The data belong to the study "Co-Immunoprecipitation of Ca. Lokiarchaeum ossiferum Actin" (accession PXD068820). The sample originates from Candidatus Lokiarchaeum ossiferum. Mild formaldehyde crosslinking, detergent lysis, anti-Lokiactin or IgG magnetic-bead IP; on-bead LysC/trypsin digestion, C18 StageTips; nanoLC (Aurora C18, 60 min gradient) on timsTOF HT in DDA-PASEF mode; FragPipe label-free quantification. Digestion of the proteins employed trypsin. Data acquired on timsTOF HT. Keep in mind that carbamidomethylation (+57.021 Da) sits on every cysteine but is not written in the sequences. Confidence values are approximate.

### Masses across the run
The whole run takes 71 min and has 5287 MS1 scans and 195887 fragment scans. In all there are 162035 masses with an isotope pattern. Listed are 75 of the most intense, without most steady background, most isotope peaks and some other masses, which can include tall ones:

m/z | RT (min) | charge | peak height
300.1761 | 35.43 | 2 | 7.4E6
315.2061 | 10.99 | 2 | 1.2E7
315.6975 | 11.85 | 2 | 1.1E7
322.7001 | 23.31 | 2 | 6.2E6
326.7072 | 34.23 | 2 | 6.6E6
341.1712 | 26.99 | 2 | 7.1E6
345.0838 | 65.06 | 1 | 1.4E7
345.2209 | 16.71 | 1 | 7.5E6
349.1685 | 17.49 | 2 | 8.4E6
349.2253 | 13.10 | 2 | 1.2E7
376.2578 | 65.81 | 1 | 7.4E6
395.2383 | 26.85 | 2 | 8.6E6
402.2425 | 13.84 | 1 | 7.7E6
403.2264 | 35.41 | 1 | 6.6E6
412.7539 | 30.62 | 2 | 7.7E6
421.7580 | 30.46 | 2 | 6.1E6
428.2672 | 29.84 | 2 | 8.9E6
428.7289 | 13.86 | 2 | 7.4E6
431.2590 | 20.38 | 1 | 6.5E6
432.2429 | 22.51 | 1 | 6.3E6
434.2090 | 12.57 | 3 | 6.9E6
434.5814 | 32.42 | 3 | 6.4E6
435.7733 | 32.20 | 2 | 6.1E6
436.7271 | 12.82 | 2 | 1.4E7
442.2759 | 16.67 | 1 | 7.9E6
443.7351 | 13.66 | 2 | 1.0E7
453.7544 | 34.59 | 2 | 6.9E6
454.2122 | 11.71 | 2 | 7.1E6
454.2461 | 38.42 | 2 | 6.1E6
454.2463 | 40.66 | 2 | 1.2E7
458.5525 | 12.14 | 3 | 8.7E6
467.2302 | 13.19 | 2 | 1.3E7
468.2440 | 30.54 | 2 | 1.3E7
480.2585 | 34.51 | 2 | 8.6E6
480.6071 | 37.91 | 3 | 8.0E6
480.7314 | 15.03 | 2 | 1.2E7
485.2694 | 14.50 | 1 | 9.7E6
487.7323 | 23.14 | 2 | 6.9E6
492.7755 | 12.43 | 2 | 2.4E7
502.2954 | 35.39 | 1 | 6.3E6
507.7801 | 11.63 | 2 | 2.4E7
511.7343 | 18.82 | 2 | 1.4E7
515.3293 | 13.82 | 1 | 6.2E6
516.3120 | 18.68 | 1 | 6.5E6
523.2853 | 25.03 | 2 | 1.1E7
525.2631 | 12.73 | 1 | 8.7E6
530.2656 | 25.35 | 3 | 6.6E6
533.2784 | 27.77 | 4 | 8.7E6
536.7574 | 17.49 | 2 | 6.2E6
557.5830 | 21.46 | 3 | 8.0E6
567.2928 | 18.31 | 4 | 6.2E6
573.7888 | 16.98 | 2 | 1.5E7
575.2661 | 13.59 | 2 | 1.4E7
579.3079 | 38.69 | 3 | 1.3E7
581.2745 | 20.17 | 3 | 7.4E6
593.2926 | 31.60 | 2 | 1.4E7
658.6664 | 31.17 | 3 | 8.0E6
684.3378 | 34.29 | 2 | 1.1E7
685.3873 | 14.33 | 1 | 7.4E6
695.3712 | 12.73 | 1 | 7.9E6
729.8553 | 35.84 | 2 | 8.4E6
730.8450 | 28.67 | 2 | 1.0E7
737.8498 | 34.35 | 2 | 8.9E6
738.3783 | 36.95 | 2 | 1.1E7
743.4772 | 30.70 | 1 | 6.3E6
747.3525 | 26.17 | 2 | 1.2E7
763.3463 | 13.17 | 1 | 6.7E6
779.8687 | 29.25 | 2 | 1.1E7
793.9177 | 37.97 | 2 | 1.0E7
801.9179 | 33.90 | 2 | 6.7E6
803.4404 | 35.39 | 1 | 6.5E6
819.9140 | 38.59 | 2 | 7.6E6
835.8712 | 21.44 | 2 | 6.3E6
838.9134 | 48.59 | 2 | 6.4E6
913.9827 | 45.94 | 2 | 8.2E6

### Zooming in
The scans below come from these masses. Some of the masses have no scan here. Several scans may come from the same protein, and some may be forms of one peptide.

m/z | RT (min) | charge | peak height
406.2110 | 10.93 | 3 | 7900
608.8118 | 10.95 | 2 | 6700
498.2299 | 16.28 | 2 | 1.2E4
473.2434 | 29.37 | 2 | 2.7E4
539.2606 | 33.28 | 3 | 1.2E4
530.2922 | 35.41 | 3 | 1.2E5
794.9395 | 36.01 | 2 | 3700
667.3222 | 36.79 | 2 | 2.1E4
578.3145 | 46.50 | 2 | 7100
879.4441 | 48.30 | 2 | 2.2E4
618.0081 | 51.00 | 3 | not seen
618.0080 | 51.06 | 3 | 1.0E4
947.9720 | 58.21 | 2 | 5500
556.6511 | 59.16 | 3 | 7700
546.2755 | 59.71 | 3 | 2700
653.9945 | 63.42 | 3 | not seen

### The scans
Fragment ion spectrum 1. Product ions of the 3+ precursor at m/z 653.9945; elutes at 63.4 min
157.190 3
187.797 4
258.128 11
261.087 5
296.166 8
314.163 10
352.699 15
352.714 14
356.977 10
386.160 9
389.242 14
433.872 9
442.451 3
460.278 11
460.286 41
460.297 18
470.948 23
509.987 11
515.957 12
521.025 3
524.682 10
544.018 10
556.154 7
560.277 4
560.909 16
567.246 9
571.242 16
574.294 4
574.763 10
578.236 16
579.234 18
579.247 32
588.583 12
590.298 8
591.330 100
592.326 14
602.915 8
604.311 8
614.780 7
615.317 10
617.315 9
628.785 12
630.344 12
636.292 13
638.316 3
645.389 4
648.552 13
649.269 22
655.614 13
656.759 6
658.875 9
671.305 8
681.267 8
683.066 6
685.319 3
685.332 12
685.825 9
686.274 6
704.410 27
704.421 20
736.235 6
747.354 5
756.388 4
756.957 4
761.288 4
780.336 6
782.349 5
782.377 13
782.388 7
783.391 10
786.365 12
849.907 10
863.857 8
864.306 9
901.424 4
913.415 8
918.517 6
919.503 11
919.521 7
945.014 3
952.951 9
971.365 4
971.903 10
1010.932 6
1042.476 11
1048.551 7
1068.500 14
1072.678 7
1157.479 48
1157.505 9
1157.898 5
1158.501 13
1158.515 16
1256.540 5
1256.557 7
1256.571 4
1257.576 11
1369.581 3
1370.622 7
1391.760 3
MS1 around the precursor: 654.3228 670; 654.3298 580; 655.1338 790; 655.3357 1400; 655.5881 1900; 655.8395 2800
Peak identities: 460.286 y4 | 591.330 y5 +M | 296.166 y5++ | 704.410 y6 +L | 352.714 y6++ | 918.517 y8 +DV | 782.388 b7 | 913.415 b8 +M | 1042.476 b9 +E | 1157.505 b10 +D | 579.247 b10++ | 1256.557 b11 +V | 628.785 b11++ | 685.332 b12++ +L | 786.365 b14++ +MA | 574.294 y5-NH3
Best hit: VYVHPDAMEDVLMAITR
Estimated probability: 99%
From: Large ribosomal subunit protein eL19 (rpl19e, A0ABY6HUR9)

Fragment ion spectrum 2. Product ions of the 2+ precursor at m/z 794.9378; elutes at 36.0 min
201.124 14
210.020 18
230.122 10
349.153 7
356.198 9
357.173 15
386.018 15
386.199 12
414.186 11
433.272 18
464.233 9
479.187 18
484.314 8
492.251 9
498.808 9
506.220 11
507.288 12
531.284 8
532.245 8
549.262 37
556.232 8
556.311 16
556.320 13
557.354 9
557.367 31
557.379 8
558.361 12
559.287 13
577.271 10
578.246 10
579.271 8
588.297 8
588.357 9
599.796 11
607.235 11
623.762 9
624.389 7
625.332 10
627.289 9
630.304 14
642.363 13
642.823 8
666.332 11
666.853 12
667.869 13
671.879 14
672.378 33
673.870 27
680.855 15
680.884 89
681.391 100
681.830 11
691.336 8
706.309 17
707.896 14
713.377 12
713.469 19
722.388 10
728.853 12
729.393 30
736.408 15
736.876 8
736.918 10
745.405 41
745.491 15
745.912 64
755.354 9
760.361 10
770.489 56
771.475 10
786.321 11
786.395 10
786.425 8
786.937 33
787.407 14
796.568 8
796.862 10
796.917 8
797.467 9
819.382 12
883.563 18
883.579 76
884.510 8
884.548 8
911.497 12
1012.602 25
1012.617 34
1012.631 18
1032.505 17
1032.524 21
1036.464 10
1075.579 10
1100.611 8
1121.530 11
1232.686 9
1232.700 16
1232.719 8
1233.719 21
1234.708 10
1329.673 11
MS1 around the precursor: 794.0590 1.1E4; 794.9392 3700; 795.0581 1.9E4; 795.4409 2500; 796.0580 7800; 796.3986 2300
Peak identities: 557.367 y5 | 713.469 y6 +R | 770.489 y7 +G | 883.579 y8 +I | 1012.617 y9 +E | 1232.700 y11 +GY | 680.884 y12++ +Q | 745.405 y13++ +E | 357.173 b3 +VEQ | 577.271 b5 +GY | 706.309 b6 +E | 819.382 b7 +I | 1032.505 b9 +GR | 1329.673 b12 +PSL | 671.879 y12-H2O++ | 672.378 y12-NH3++ | 736.408 y13-H2O++ | 599.796 b11-H2O++ | 713.377 b13-NH3++ | 201.124 a2 | 786.425 precursor-NH3++ | 349.153 QGY internal | 681.391 y12++ 13C | 745.912 y13++ 13C
Best hit: VEQGYEIGRPSLIK
Estimated probability: 99%
From: PhzF family phenazine biosynthesis protein (NEF87_003859, A0ABY6HVN8)

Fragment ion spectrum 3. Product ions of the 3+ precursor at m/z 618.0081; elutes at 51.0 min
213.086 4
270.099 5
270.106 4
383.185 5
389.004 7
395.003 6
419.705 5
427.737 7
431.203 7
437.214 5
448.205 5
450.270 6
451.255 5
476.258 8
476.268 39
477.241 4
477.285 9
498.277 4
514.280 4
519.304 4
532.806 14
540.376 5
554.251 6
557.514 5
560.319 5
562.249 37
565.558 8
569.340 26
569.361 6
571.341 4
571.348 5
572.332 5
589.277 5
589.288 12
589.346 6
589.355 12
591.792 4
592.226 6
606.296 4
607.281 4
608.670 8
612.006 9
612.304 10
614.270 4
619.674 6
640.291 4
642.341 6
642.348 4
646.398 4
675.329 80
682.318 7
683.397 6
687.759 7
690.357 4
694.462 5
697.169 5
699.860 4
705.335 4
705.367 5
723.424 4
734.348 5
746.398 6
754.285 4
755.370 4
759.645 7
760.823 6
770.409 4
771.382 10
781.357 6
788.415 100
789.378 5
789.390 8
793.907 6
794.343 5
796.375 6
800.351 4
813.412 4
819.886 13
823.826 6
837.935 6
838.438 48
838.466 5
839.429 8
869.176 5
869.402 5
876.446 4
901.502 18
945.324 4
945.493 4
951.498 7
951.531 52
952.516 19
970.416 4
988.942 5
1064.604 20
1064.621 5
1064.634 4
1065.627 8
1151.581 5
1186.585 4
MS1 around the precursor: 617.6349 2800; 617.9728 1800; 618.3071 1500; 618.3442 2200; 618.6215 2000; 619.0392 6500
Peak identities: 448.205 y4 | 562.249 y5 +N | 675.329 y6 +L | 788.415 y7 +I | 901.502 y8 +L | 451.255 y8++ | 642.348 y12++ | 569.340 b5 | 723.424 b7 +PG | 838.438 b8 +D | 951.531 b9 +L | 476.268 b9++ | 1064.604 b10 +L | 532.806 b10++ | 589.355 b11++ +I | 770.409 y7-H2O | 771.382 y7-NH3 | 612.006 precursor-H2O+++
Best hit: AREIVPGDLLILNEGDK
Estimated probability: 99%
From: Potassium-transporting ATPase ATP-binding subunit (NEF87_001576, A0ABY6HPD0)

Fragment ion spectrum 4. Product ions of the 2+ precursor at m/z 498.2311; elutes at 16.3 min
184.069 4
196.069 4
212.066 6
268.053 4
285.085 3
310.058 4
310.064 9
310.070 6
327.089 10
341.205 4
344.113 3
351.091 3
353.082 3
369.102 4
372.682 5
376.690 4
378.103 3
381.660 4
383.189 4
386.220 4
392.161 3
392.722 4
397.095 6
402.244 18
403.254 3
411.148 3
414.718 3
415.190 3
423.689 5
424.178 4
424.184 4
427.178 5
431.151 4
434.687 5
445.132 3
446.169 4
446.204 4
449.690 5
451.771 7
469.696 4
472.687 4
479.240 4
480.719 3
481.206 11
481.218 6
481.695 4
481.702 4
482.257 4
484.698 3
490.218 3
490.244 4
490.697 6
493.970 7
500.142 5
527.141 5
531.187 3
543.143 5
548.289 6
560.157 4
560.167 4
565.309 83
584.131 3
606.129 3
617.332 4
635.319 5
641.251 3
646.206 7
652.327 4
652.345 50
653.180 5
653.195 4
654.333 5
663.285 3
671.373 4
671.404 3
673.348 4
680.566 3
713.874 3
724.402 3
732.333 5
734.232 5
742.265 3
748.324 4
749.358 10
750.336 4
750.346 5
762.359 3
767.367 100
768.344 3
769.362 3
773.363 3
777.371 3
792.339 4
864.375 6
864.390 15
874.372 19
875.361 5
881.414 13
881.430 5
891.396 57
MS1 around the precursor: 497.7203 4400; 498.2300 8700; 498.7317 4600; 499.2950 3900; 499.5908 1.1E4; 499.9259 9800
Peak identities: 402.244 y3 +QVR | 565.309 y4 +Y | 652.345 y5 +S | 767.367 y6 +D | 881.414 y7 +N | 344.113 b3 +NND | 431.151 b4 +S | 548.289 y4-NH3 | 635.319 y5-NH3 | 749.358 y6-H2O | 750.346 y6-NH3 | 864.390 y7-NH3 | 212.066 b2-NH3 | 327.089 b3-NH3
Best hit: NNDSYQVR
Estimated probability: 99%
From: PhzF family phenazine biosynthesis protein (NEF87_003859, A0ABY6HVN8)

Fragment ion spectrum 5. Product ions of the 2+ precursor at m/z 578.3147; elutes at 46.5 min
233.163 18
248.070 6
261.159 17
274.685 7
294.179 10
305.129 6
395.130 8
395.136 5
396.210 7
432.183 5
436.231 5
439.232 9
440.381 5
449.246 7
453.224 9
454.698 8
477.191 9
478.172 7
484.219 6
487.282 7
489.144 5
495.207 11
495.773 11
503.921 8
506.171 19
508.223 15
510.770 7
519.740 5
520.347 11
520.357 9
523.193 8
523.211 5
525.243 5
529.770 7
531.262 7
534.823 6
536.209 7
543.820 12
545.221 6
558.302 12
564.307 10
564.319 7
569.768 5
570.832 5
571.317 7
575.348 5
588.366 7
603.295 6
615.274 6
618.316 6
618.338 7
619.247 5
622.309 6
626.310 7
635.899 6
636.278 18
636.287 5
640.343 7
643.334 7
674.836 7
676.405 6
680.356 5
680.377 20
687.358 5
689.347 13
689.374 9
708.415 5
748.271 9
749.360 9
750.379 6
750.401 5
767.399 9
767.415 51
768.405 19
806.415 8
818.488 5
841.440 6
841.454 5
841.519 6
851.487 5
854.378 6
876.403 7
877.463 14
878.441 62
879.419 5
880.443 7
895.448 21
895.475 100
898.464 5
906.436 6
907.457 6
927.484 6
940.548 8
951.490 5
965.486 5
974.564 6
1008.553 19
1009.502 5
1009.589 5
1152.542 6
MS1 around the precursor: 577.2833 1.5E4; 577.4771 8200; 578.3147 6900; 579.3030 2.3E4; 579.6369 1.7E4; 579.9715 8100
Peak identities: 520.347 y4 | 680.377 y5 +C | 767.415 y6 +S | 895.475 y7 +Q | 1008.553 y8 +I | 261.159 b2 +FI | 636.278 b5 +QSC | 750.379 y6-NH3 | 877.463 y7-H2O | 878.441 y7-NH3 | 439.232 y7-H2O++ | 495.773 y8-H2O++ | 619.247 b5-NH3 | 233.163 a2 | 395.136 SCF internal | 508.223 SCFL internal | 523.193 QSCF internal
Best hit: FIQSCFLIK
Estimated probability: 99%
From: PhzF family phenazine biosynthesis protein (NEF87_003859, A0ABY6HVN8)

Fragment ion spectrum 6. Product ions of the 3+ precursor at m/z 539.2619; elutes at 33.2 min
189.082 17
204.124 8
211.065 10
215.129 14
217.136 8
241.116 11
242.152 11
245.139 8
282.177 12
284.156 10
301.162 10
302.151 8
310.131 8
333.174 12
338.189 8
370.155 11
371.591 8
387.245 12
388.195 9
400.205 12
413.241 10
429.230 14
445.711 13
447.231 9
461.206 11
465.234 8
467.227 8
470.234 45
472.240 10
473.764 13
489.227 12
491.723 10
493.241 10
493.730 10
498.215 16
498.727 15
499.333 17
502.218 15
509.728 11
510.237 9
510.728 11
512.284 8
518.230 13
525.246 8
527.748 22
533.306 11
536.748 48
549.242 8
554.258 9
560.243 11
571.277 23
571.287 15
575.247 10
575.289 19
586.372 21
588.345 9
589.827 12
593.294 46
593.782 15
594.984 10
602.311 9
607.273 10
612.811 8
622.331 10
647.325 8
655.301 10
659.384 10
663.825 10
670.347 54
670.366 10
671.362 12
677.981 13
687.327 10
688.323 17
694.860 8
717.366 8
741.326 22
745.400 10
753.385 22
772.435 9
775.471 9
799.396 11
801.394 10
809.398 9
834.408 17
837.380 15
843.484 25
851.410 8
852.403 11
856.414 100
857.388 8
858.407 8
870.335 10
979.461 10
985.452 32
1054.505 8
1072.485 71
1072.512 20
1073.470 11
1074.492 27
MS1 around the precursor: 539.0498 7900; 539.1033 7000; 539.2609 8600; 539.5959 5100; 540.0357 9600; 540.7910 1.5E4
Peak identities: 333.174 y3 +EGK | 470.234 y4 +H | 571.287 y5 +T | 670.347 y6 +V | 799.396 y7 +E | 400.205 y7++ | 856.414 y8 +G | 985.452 y9 +E | 493.241 y9++ | 1072.485 y10 +S | 536.748 y10++ | 593.294 y11++ +I | 687.327 y13++ +GM | 554.258 y5-NH3 | 527.748 y10-H2O++ | 302.151 LGM internal | 461.206 MISE internal | 467.227 EVTH internal
Best hit: ELGMISEGEVTHEGK
Estimated probability: 99%
From: Potassium-transporting ATPase ATP-binding subunit (NEF87_001576, A0ABY6HPD0)

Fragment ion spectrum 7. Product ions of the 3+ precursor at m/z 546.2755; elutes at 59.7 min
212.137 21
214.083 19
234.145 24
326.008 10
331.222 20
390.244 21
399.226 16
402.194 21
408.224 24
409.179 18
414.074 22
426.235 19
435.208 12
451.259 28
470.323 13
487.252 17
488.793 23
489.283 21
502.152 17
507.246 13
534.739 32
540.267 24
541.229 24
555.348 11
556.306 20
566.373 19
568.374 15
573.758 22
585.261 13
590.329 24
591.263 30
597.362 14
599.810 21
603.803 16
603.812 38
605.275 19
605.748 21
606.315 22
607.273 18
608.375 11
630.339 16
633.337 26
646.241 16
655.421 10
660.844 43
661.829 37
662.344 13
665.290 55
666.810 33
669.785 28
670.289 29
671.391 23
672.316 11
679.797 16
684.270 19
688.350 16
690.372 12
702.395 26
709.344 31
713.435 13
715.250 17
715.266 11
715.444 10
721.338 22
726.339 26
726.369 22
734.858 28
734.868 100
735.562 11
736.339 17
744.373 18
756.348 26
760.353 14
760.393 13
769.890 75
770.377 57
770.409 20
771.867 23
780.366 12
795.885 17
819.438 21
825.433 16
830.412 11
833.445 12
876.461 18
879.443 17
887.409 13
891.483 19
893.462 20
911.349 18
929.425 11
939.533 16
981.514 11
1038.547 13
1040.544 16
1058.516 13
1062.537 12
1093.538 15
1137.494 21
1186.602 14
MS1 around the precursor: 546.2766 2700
Peak identities: none made
Best hit: not identified

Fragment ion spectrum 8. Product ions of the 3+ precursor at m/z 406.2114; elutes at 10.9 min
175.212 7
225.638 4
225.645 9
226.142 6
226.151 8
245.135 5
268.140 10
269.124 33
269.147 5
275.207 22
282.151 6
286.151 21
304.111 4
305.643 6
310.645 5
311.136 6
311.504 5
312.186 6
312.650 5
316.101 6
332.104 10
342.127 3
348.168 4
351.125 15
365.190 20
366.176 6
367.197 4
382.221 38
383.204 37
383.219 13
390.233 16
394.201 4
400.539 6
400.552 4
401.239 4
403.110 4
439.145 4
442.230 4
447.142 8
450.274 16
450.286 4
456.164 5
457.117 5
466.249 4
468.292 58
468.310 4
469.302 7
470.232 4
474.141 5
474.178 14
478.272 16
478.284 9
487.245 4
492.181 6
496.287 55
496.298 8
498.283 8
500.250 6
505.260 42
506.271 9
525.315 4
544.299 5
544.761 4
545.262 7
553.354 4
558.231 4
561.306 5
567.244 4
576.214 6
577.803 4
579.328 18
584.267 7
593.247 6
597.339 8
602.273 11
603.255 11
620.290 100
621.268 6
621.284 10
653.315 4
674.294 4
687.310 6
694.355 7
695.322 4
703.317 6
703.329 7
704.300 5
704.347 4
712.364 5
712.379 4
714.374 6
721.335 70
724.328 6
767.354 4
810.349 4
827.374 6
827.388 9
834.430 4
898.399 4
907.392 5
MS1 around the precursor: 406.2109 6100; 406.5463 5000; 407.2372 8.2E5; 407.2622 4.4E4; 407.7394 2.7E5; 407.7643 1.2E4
Peak identities: 275.207 y2 +KK | 390.233 y3 +D | 505.260 y4 +D | 620.290 y5 +D | 310.645 y5++ | 721.335 y6 +T | 834.430 y7 +I | 466.249 y8++ +P | 544.299 y9++ +R | 286.151 b2 +ER | 383.204 b3 +P | 496.287 b4 +I | 597.339 b5 +T | 712.364 b6 +D | 827.388 b7 +D | 487.245 y4-H2O | 602.273 y5-H2O | 603.255 y5-NH3 | 703.329 y6-H2O | 704.300 y6-NH3 | 268.140 b2-H2O | 269.124 b2-NH3 | 365.190 b3-H2O | 366.176 b3-NH3 | 478.272 b4-H2O | 579.328 b5-H2O | 694.355 b6-H2O | 695.322 b6-NH3 | 348.168 b6-NH3++ | 810.349 b7-NH3 | 468.292 a4 | 400.539 precursor-NH3+++
Best hit: ERPITDDDKK
Estimated probability: 99%
From: Potassium-transporting ATPase ATP-binding subunit (NEF87_001576, A0ABY6HPD0)

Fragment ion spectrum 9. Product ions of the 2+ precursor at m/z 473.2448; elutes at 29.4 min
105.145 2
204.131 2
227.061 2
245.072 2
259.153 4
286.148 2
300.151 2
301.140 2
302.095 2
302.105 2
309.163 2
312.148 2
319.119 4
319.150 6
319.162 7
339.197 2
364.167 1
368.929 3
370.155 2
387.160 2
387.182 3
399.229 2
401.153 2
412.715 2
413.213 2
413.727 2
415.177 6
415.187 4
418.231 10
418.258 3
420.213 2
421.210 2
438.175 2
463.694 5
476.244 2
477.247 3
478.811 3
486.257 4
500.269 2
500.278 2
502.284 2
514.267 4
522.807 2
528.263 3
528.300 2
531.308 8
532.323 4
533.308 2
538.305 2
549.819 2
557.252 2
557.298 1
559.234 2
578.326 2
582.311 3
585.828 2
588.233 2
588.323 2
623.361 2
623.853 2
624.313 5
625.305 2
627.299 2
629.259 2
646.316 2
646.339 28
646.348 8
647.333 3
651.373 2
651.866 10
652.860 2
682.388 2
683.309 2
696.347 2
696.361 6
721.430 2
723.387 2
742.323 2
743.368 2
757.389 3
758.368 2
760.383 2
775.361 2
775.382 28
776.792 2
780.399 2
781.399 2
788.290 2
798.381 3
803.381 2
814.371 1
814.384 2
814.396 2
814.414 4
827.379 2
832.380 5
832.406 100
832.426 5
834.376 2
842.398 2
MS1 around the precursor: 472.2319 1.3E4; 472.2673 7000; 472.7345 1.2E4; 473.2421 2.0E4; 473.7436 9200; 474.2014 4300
Peak identities: 204.131 y2 +GK | 319.162 y3 +D | 418.231 y4 +V | 531.308 y5 +L | 646.339 y6 +D | 775.382 y7 +E | 832.406 y8 +G | 300.151 b3 +LGE | 415.187 b4 +D | 528.263 b5 +L | 758.368 y7-NH3 | 814.396 y8-H2O | 500.269 a5
Best hit: LGEDLVDGK
Estimated probability: 99%
From: Potassium-transporting ATPase ATP-binding subunit (NEF87_001576, A0ABY6HPD0)

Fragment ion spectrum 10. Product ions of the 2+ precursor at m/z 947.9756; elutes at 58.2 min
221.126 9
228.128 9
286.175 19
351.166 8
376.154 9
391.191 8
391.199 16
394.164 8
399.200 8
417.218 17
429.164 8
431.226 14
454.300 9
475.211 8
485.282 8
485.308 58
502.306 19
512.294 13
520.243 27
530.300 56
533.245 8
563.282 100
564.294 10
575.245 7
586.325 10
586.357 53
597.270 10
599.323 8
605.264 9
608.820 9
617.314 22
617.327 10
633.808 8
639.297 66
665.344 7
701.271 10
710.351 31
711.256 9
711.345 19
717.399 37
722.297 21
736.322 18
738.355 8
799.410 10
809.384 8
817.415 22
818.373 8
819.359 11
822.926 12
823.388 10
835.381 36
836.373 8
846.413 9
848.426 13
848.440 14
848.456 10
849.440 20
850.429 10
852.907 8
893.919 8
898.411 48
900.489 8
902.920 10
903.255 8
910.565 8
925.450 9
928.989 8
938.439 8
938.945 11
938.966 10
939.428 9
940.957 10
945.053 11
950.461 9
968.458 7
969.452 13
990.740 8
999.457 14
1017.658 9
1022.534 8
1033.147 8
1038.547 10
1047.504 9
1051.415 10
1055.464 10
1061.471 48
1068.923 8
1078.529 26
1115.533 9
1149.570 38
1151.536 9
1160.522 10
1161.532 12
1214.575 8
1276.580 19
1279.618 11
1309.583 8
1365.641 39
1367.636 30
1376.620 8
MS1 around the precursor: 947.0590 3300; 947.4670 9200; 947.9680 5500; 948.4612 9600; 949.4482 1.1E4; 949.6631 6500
Peak identities: 485.308 y4 | 586.357 y5 +T | 717.399 y6 +M | 848.440 y7 +M | 1078.529 y9 +ET | 1149.570 y10 +A | 1365.641 y12 +SE | 286.175 b3 +IAT | 417.218 b4 +M | 530.300 b5 +I | 617.327 b6 +S | 817.415 b8 +EA | 1047.504 b10 +ET | 1309.583 b12 +MM | 512.294 b5-H2O | 599.323 b6-H2O | 799.410 b8-H2O | 1160.522 b11-H2O | 502.306 a5 | 938.966 precursor-H2O++ | 1161.532 b11-H2O 13C
Best hit: IATMISEAETMMTPLQK
Estimated probability: 99%
From: Potassium-transporting ATPase ATP-binding subunit (NEF87_001576, A0ABY6HPD0)

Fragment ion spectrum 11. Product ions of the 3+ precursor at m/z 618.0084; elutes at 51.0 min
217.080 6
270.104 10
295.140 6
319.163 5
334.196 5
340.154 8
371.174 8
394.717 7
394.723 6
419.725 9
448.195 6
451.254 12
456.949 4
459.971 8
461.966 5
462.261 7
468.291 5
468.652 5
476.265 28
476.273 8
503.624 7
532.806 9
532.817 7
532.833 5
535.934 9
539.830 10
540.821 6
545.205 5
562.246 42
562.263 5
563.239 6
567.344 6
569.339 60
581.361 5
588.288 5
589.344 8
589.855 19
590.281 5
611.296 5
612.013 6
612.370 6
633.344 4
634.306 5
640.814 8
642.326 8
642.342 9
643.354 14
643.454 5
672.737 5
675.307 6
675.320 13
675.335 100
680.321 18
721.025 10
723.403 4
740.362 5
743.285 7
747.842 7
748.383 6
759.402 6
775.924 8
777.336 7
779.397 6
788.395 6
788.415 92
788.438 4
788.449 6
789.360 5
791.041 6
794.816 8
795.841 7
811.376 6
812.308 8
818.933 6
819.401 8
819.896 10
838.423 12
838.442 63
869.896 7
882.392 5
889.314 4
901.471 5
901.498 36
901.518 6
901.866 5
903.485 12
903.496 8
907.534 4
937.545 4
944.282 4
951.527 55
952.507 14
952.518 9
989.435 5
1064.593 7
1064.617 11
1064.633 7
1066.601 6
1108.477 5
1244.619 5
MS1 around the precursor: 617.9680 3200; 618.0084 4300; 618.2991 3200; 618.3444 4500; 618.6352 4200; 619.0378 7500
Same precursor as scan 3 and at about the same time. Recurring here: scan 3's b11++, y4, y5, y6, y7, y8, y8++ and y12++.
Peak identities: 319.163 y3 +GDK | 448.195 y4 +E | 562.246 y5 +N | 675.335 y6 +L | 788.415 y7 +I | 394.717 y7++ | 901.498 y8 +L | 451.254 y8++ | 642.342 y12++ | 569.339 b5 | 723.403 b7 +PG | 838.442 b8 +D | 419.725 b8++ | 951.527 b9 +L | 476.265 b9++ | 1064.617 b10 +L | 532.806 b10++ | 589.344 b11++ +I | 633.344 y12-H2O++ | 612.013 precursor-H2O+++
Best hit: AREIVPGDLLILNEGDK
Estimated probability: 99%
From: Potassium-transporting ATPase ATP-binding subunit (NEF87_001576, A0ABY6HPD0)

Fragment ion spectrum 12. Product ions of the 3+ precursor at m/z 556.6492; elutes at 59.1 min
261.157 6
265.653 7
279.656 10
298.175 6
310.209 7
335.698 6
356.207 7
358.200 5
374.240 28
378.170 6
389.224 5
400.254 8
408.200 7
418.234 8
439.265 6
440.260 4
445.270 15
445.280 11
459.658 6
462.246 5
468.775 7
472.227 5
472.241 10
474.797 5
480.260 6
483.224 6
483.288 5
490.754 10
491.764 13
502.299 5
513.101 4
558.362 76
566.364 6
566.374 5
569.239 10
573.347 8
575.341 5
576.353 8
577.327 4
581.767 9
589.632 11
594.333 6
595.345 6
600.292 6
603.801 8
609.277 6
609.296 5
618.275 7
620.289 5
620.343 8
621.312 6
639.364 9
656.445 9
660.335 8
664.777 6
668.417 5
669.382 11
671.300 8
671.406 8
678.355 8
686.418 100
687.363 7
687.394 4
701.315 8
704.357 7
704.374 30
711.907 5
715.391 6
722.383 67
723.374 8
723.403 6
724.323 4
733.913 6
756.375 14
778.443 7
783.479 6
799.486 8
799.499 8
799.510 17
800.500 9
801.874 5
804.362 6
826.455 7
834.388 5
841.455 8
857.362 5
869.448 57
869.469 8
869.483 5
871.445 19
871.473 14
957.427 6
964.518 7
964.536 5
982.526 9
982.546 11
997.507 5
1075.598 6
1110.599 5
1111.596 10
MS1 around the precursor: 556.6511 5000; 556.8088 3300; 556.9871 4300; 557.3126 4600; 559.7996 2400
Peak identities: 261.157 y3 +GGK | 374.240 y4 +I | 445.280 y5 +A | 558.362 y6 +I | 686.418 y7 +Q | 799.499 y8 +L | 400.254 y8++ | 1075.598 y10 +EF | 722.383 b6 | 869.448 b7 +F | 982.526 b8 +L | 491.764 b8++ | 1110.599 b9 +Q | 669.382 y7-NH3 | 575.341 b5-H2O | 704.374 b6-H2O | 964.518 b8-H2O | 841.455 a7 | 472.241 QLTE internal | 502.299 FLQI internal
Best hit: IHQLTEFLQIAIGGK
Estimated probability: 98%
From: PhzF family phenazine biosynthesis protein (NEF87_003859, A0ABY6HVN8)

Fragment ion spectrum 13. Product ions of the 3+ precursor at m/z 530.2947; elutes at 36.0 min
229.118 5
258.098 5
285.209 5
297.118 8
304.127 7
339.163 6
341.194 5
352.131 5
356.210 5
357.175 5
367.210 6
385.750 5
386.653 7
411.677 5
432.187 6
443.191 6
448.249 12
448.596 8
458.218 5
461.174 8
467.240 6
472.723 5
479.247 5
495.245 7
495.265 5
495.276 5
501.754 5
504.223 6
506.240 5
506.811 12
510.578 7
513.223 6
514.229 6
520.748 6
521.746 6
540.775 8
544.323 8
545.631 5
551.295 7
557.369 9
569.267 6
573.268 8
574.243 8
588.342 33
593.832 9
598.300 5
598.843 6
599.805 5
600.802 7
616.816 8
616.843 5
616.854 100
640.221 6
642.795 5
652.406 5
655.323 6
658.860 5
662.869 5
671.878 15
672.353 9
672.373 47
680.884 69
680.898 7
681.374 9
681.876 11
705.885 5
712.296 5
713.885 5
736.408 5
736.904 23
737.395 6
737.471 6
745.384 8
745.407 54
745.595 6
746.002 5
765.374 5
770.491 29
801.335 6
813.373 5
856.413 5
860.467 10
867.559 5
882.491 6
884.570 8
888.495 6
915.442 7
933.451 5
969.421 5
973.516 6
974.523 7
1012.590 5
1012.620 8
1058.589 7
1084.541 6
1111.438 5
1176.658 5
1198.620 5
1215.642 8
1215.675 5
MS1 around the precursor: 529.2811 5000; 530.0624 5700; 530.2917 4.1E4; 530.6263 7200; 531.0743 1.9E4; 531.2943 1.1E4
The same neutral mass as scan 2, at another charge and at about the same time. Recurring here: scan 2's b3, y5, y7, y9, y12++ and y13++.
Peak identities: 557.369 y5 | 770.491 y7 +GR | 385.750 y7++ | 1012.620 y9 +EI | 506.811 y9++ | 588.342 y10++ +Y | 616.854 y11++ +G | 680.884 y12++ +Q | 745.407 y13++ +E | 229.118 b2 +VE | 357.175 b3 +Q | 1215.675 y11-NH3 | 671.878 y12-H2O++ | 672.373 y12-NH3++ | 736.408 y13-H2O++ | 339.163 b3-H2O | 599.805 b11-H2O++ | 341.194 RPS internal
Best hit: VEQGYEIGRPSLIK
Estimated probability: 99%
From: PhzF family phenazine biosynthesis protein (NEF87_003859, A0ABY6HVN8)

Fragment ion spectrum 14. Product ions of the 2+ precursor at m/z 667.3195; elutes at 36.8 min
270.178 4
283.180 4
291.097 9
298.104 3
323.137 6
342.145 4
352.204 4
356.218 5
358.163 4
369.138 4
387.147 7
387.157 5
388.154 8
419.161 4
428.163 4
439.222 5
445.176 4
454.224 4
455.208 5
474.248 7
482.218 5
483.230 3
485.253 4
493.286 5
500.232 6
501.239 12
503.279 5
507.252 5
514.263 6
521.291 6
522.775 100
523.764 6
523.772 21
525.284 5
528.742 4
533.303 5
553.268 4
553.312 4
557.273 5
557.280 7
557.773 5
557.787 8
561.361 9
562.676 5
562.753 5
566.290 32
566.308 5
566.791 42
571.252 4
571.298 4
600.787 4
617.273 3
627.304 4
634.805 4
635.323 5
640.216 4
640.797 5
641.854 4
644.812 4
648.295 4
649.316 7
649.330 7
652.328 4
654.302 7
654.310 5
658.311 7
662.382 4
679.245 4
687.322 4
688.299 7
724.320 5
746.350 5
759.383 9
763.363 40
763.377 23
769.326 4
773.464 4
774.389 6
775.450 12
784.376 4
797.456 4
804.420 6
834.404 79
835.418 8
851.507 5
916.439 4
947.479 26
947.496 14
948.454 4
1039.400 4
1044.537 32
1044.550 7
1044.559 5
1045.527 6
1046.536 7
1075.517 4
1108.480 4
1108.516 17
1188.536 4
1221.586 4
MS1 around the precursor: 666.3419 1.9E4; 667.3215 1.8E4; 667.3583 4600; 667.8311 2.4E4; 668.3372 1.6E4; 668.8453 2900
Peak identities: 649.316 y5 | 763.363 y6 +N | 834.404 y7 +A | 947.479 y8 +L | 474.248 y8++ | 1044.537 y9 +P | 522.775 y9++ | 566.290 y10++ +S | 387.147 b4 | 500.232 b5 +L | 746.350 y6-NH3 | 514.263 y9-NH3++ | 557.280 y10-H2O++ | 557.773 y10-NH3++ | 369.138 b4-H2O | 482.218 b5-H2O | 553.268 b6-H2O | 658.311 precursor-H2O++ | 654.310 PLANEE internal | 557.787 y10-H2O++ 13C | 566.791 y10++ 13C
Best hit: SDSPLANEEMLK
Estimated probability: 99%
From: PhzF family phenazine biosynthesis protein (NEF87_003859, A0ABY6HVN8)

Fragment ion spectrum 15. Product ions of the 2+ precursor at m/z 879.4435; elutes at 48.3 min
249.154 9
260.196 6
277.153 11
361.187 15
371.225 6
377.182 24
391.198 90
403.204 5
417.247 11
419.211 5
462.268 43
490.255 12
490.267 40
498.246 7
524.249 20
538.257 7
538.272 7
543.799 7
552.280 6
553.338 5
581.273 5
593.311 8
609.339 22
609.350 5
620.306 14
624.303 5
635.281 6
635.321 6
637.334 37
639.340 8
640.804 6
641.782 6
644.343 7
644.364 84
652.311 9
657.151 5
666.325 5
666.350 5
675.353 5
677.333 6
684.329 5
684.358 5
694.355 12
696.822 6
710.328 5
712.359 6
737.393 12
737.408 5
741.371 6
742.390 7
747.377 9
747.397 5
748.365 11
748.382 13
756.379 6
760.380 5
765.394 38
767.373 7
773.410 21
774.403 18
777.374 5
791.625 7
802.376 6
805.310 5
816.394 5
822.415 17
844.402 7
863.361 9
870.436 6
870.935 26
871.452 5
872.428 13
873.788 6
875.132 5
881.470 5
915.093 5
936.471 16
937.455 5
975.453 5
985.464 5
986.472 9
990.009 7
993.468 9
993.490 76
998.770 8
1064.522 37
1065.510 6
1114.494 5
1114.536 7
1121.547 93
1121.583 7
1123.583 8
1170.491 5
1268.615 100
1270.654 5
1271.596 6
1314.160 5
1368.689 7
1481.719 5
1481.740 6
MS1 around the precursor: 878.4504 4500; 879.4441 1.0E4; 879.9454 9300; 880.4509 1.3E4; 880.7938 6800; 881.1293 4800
Peak identities: 260.196 y2 +IK | 644.364 y6 | 773.410 y7 +E | 936.471 y8 +Y | 993.490 y9 +G | 1064.522 y10 +A | 1121.547 y11 +G | 1268.615 y12 +F | 684.358 y13++ +V | 1481.719 y14 +N | 741.371 y14++ | 277.153 b2 +IY | 391.198 b3 +N | 490.267 b4 +V | 637.334 b5 +F | 694.355 b6 +G | 765.394 b7 +A | 822.415 b8 +G | 985.464 b9 +Y | 1114.536 b10 +E | 371.225 y3-H2O | 756.379 y7-NH3 | 524.249 y10-NH3++ | 552.280 y11-H2O++ | 620.306 b5-NH3 | 677.333 b6-NH3 | 747.377 b7-H2O | 748.365 b7-NH3 | 462.268 a4 | 609.339 a5 | 737.393 a7 | 870.436 precursor-H2O++ | 870.935 precursor-NH3++ | 361.187 NVF internal | 377.182 YNV internal
Best hit: IYNVFGAGYEPTGEIK
Estimated probability: 99%
From: Potassium-transporting ATPase ATP-binding subunit (NEF87_001576, A0ABY6HPD0)

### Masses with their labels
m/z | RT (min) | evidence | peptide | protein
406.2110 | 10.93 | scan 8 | ERPITDDDKK | Potassium-transporting ATPase ATP-binding subunit (A0ABY6HPD0)
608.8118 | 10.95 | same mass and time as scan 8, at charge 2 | ERPITDDDKK | Potassium-transporting ATPase ATP-binding subunit (A0ABY6HPD0)
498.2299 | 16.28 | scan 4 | NNDSYQVR | PhzF family phenazine biosynthesis protein (A0ABY6HVN8)
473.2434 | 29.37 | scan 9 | LGEDLVDGK | Potassium-transporting ATPase ATP-binding subunit (A0ABY6HPD0)
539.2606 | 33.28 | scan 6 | ELGMISEGEVTHEGK | Potassium-transporting ATPase ATP-binding subunit (A0ABY6HPD0)
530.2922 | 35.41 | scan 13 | VEQGYEIGRPSLIK | PhzF family phenazine biosynthesis protein (A0ABY6HVN8)
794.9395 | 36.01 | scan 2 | VEQGYEIGRPSLIK | PhzF family phenazine biosynthesis protein (A0ABY6HVN8)
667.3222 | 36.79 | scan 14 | SDSPLANEEMLK | PhzF family phenazine biosynthesis protein (A0ABY6HVN8)
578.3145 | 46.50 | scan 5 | FIQSCFLIK | PhzF family phenazine biosynthesis protein (A0ABY6HVN8)
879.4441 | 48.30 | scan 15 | IYNVFGAGYEPTGEIK | Potassium-transporting ATPase ATP-binding subunit (A0ABY6HPD0)
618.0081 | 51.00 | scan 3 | AREIVPGDLLILNEGDK | Potassium-transporting ATPase ATP-binding subunit (A0ABY6HPD0)
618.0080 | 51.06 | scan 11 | AREIVPGDLLILNEGDK | Potassium-transporting ATPase ATP-binding subunit (A0ABY6HPD0)
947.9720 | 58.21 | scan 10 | IATMISEAETMMTPLQK | Potassium-transporting ATPase ATP-binding subunit (A0ABY6HPD0)
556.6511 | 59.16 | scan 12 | IHQLTEFLQIAIGGK | PhzF family phenazine biosynthesis protein (A0ABY6HVN8)
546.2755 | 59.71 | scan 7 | unknown | -
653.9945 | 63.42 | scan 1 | VYVHPDAMEDVLMAITR | rpl19e

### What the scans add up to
- Scans 2, 4, 5, 12, 13 and 14: 5 peptides of PhzF family phenazine biosynthesis protein (NEF87_003859, A0ABY6HVN8). These scans cover residues 25-36, 43-59, 245-258 and 261-275 of its 285 residues.
- Scans 3, 6, 8, 9, 10, 11 and 15: 6 peptides of Potassium-transporting ATPase ATP-binding subunit (NEF87_001576, A0ABY6HPD0). These scans cover residues 151-167, 242-258, 381-405, 509-518 and 603-617 of its 961 residues.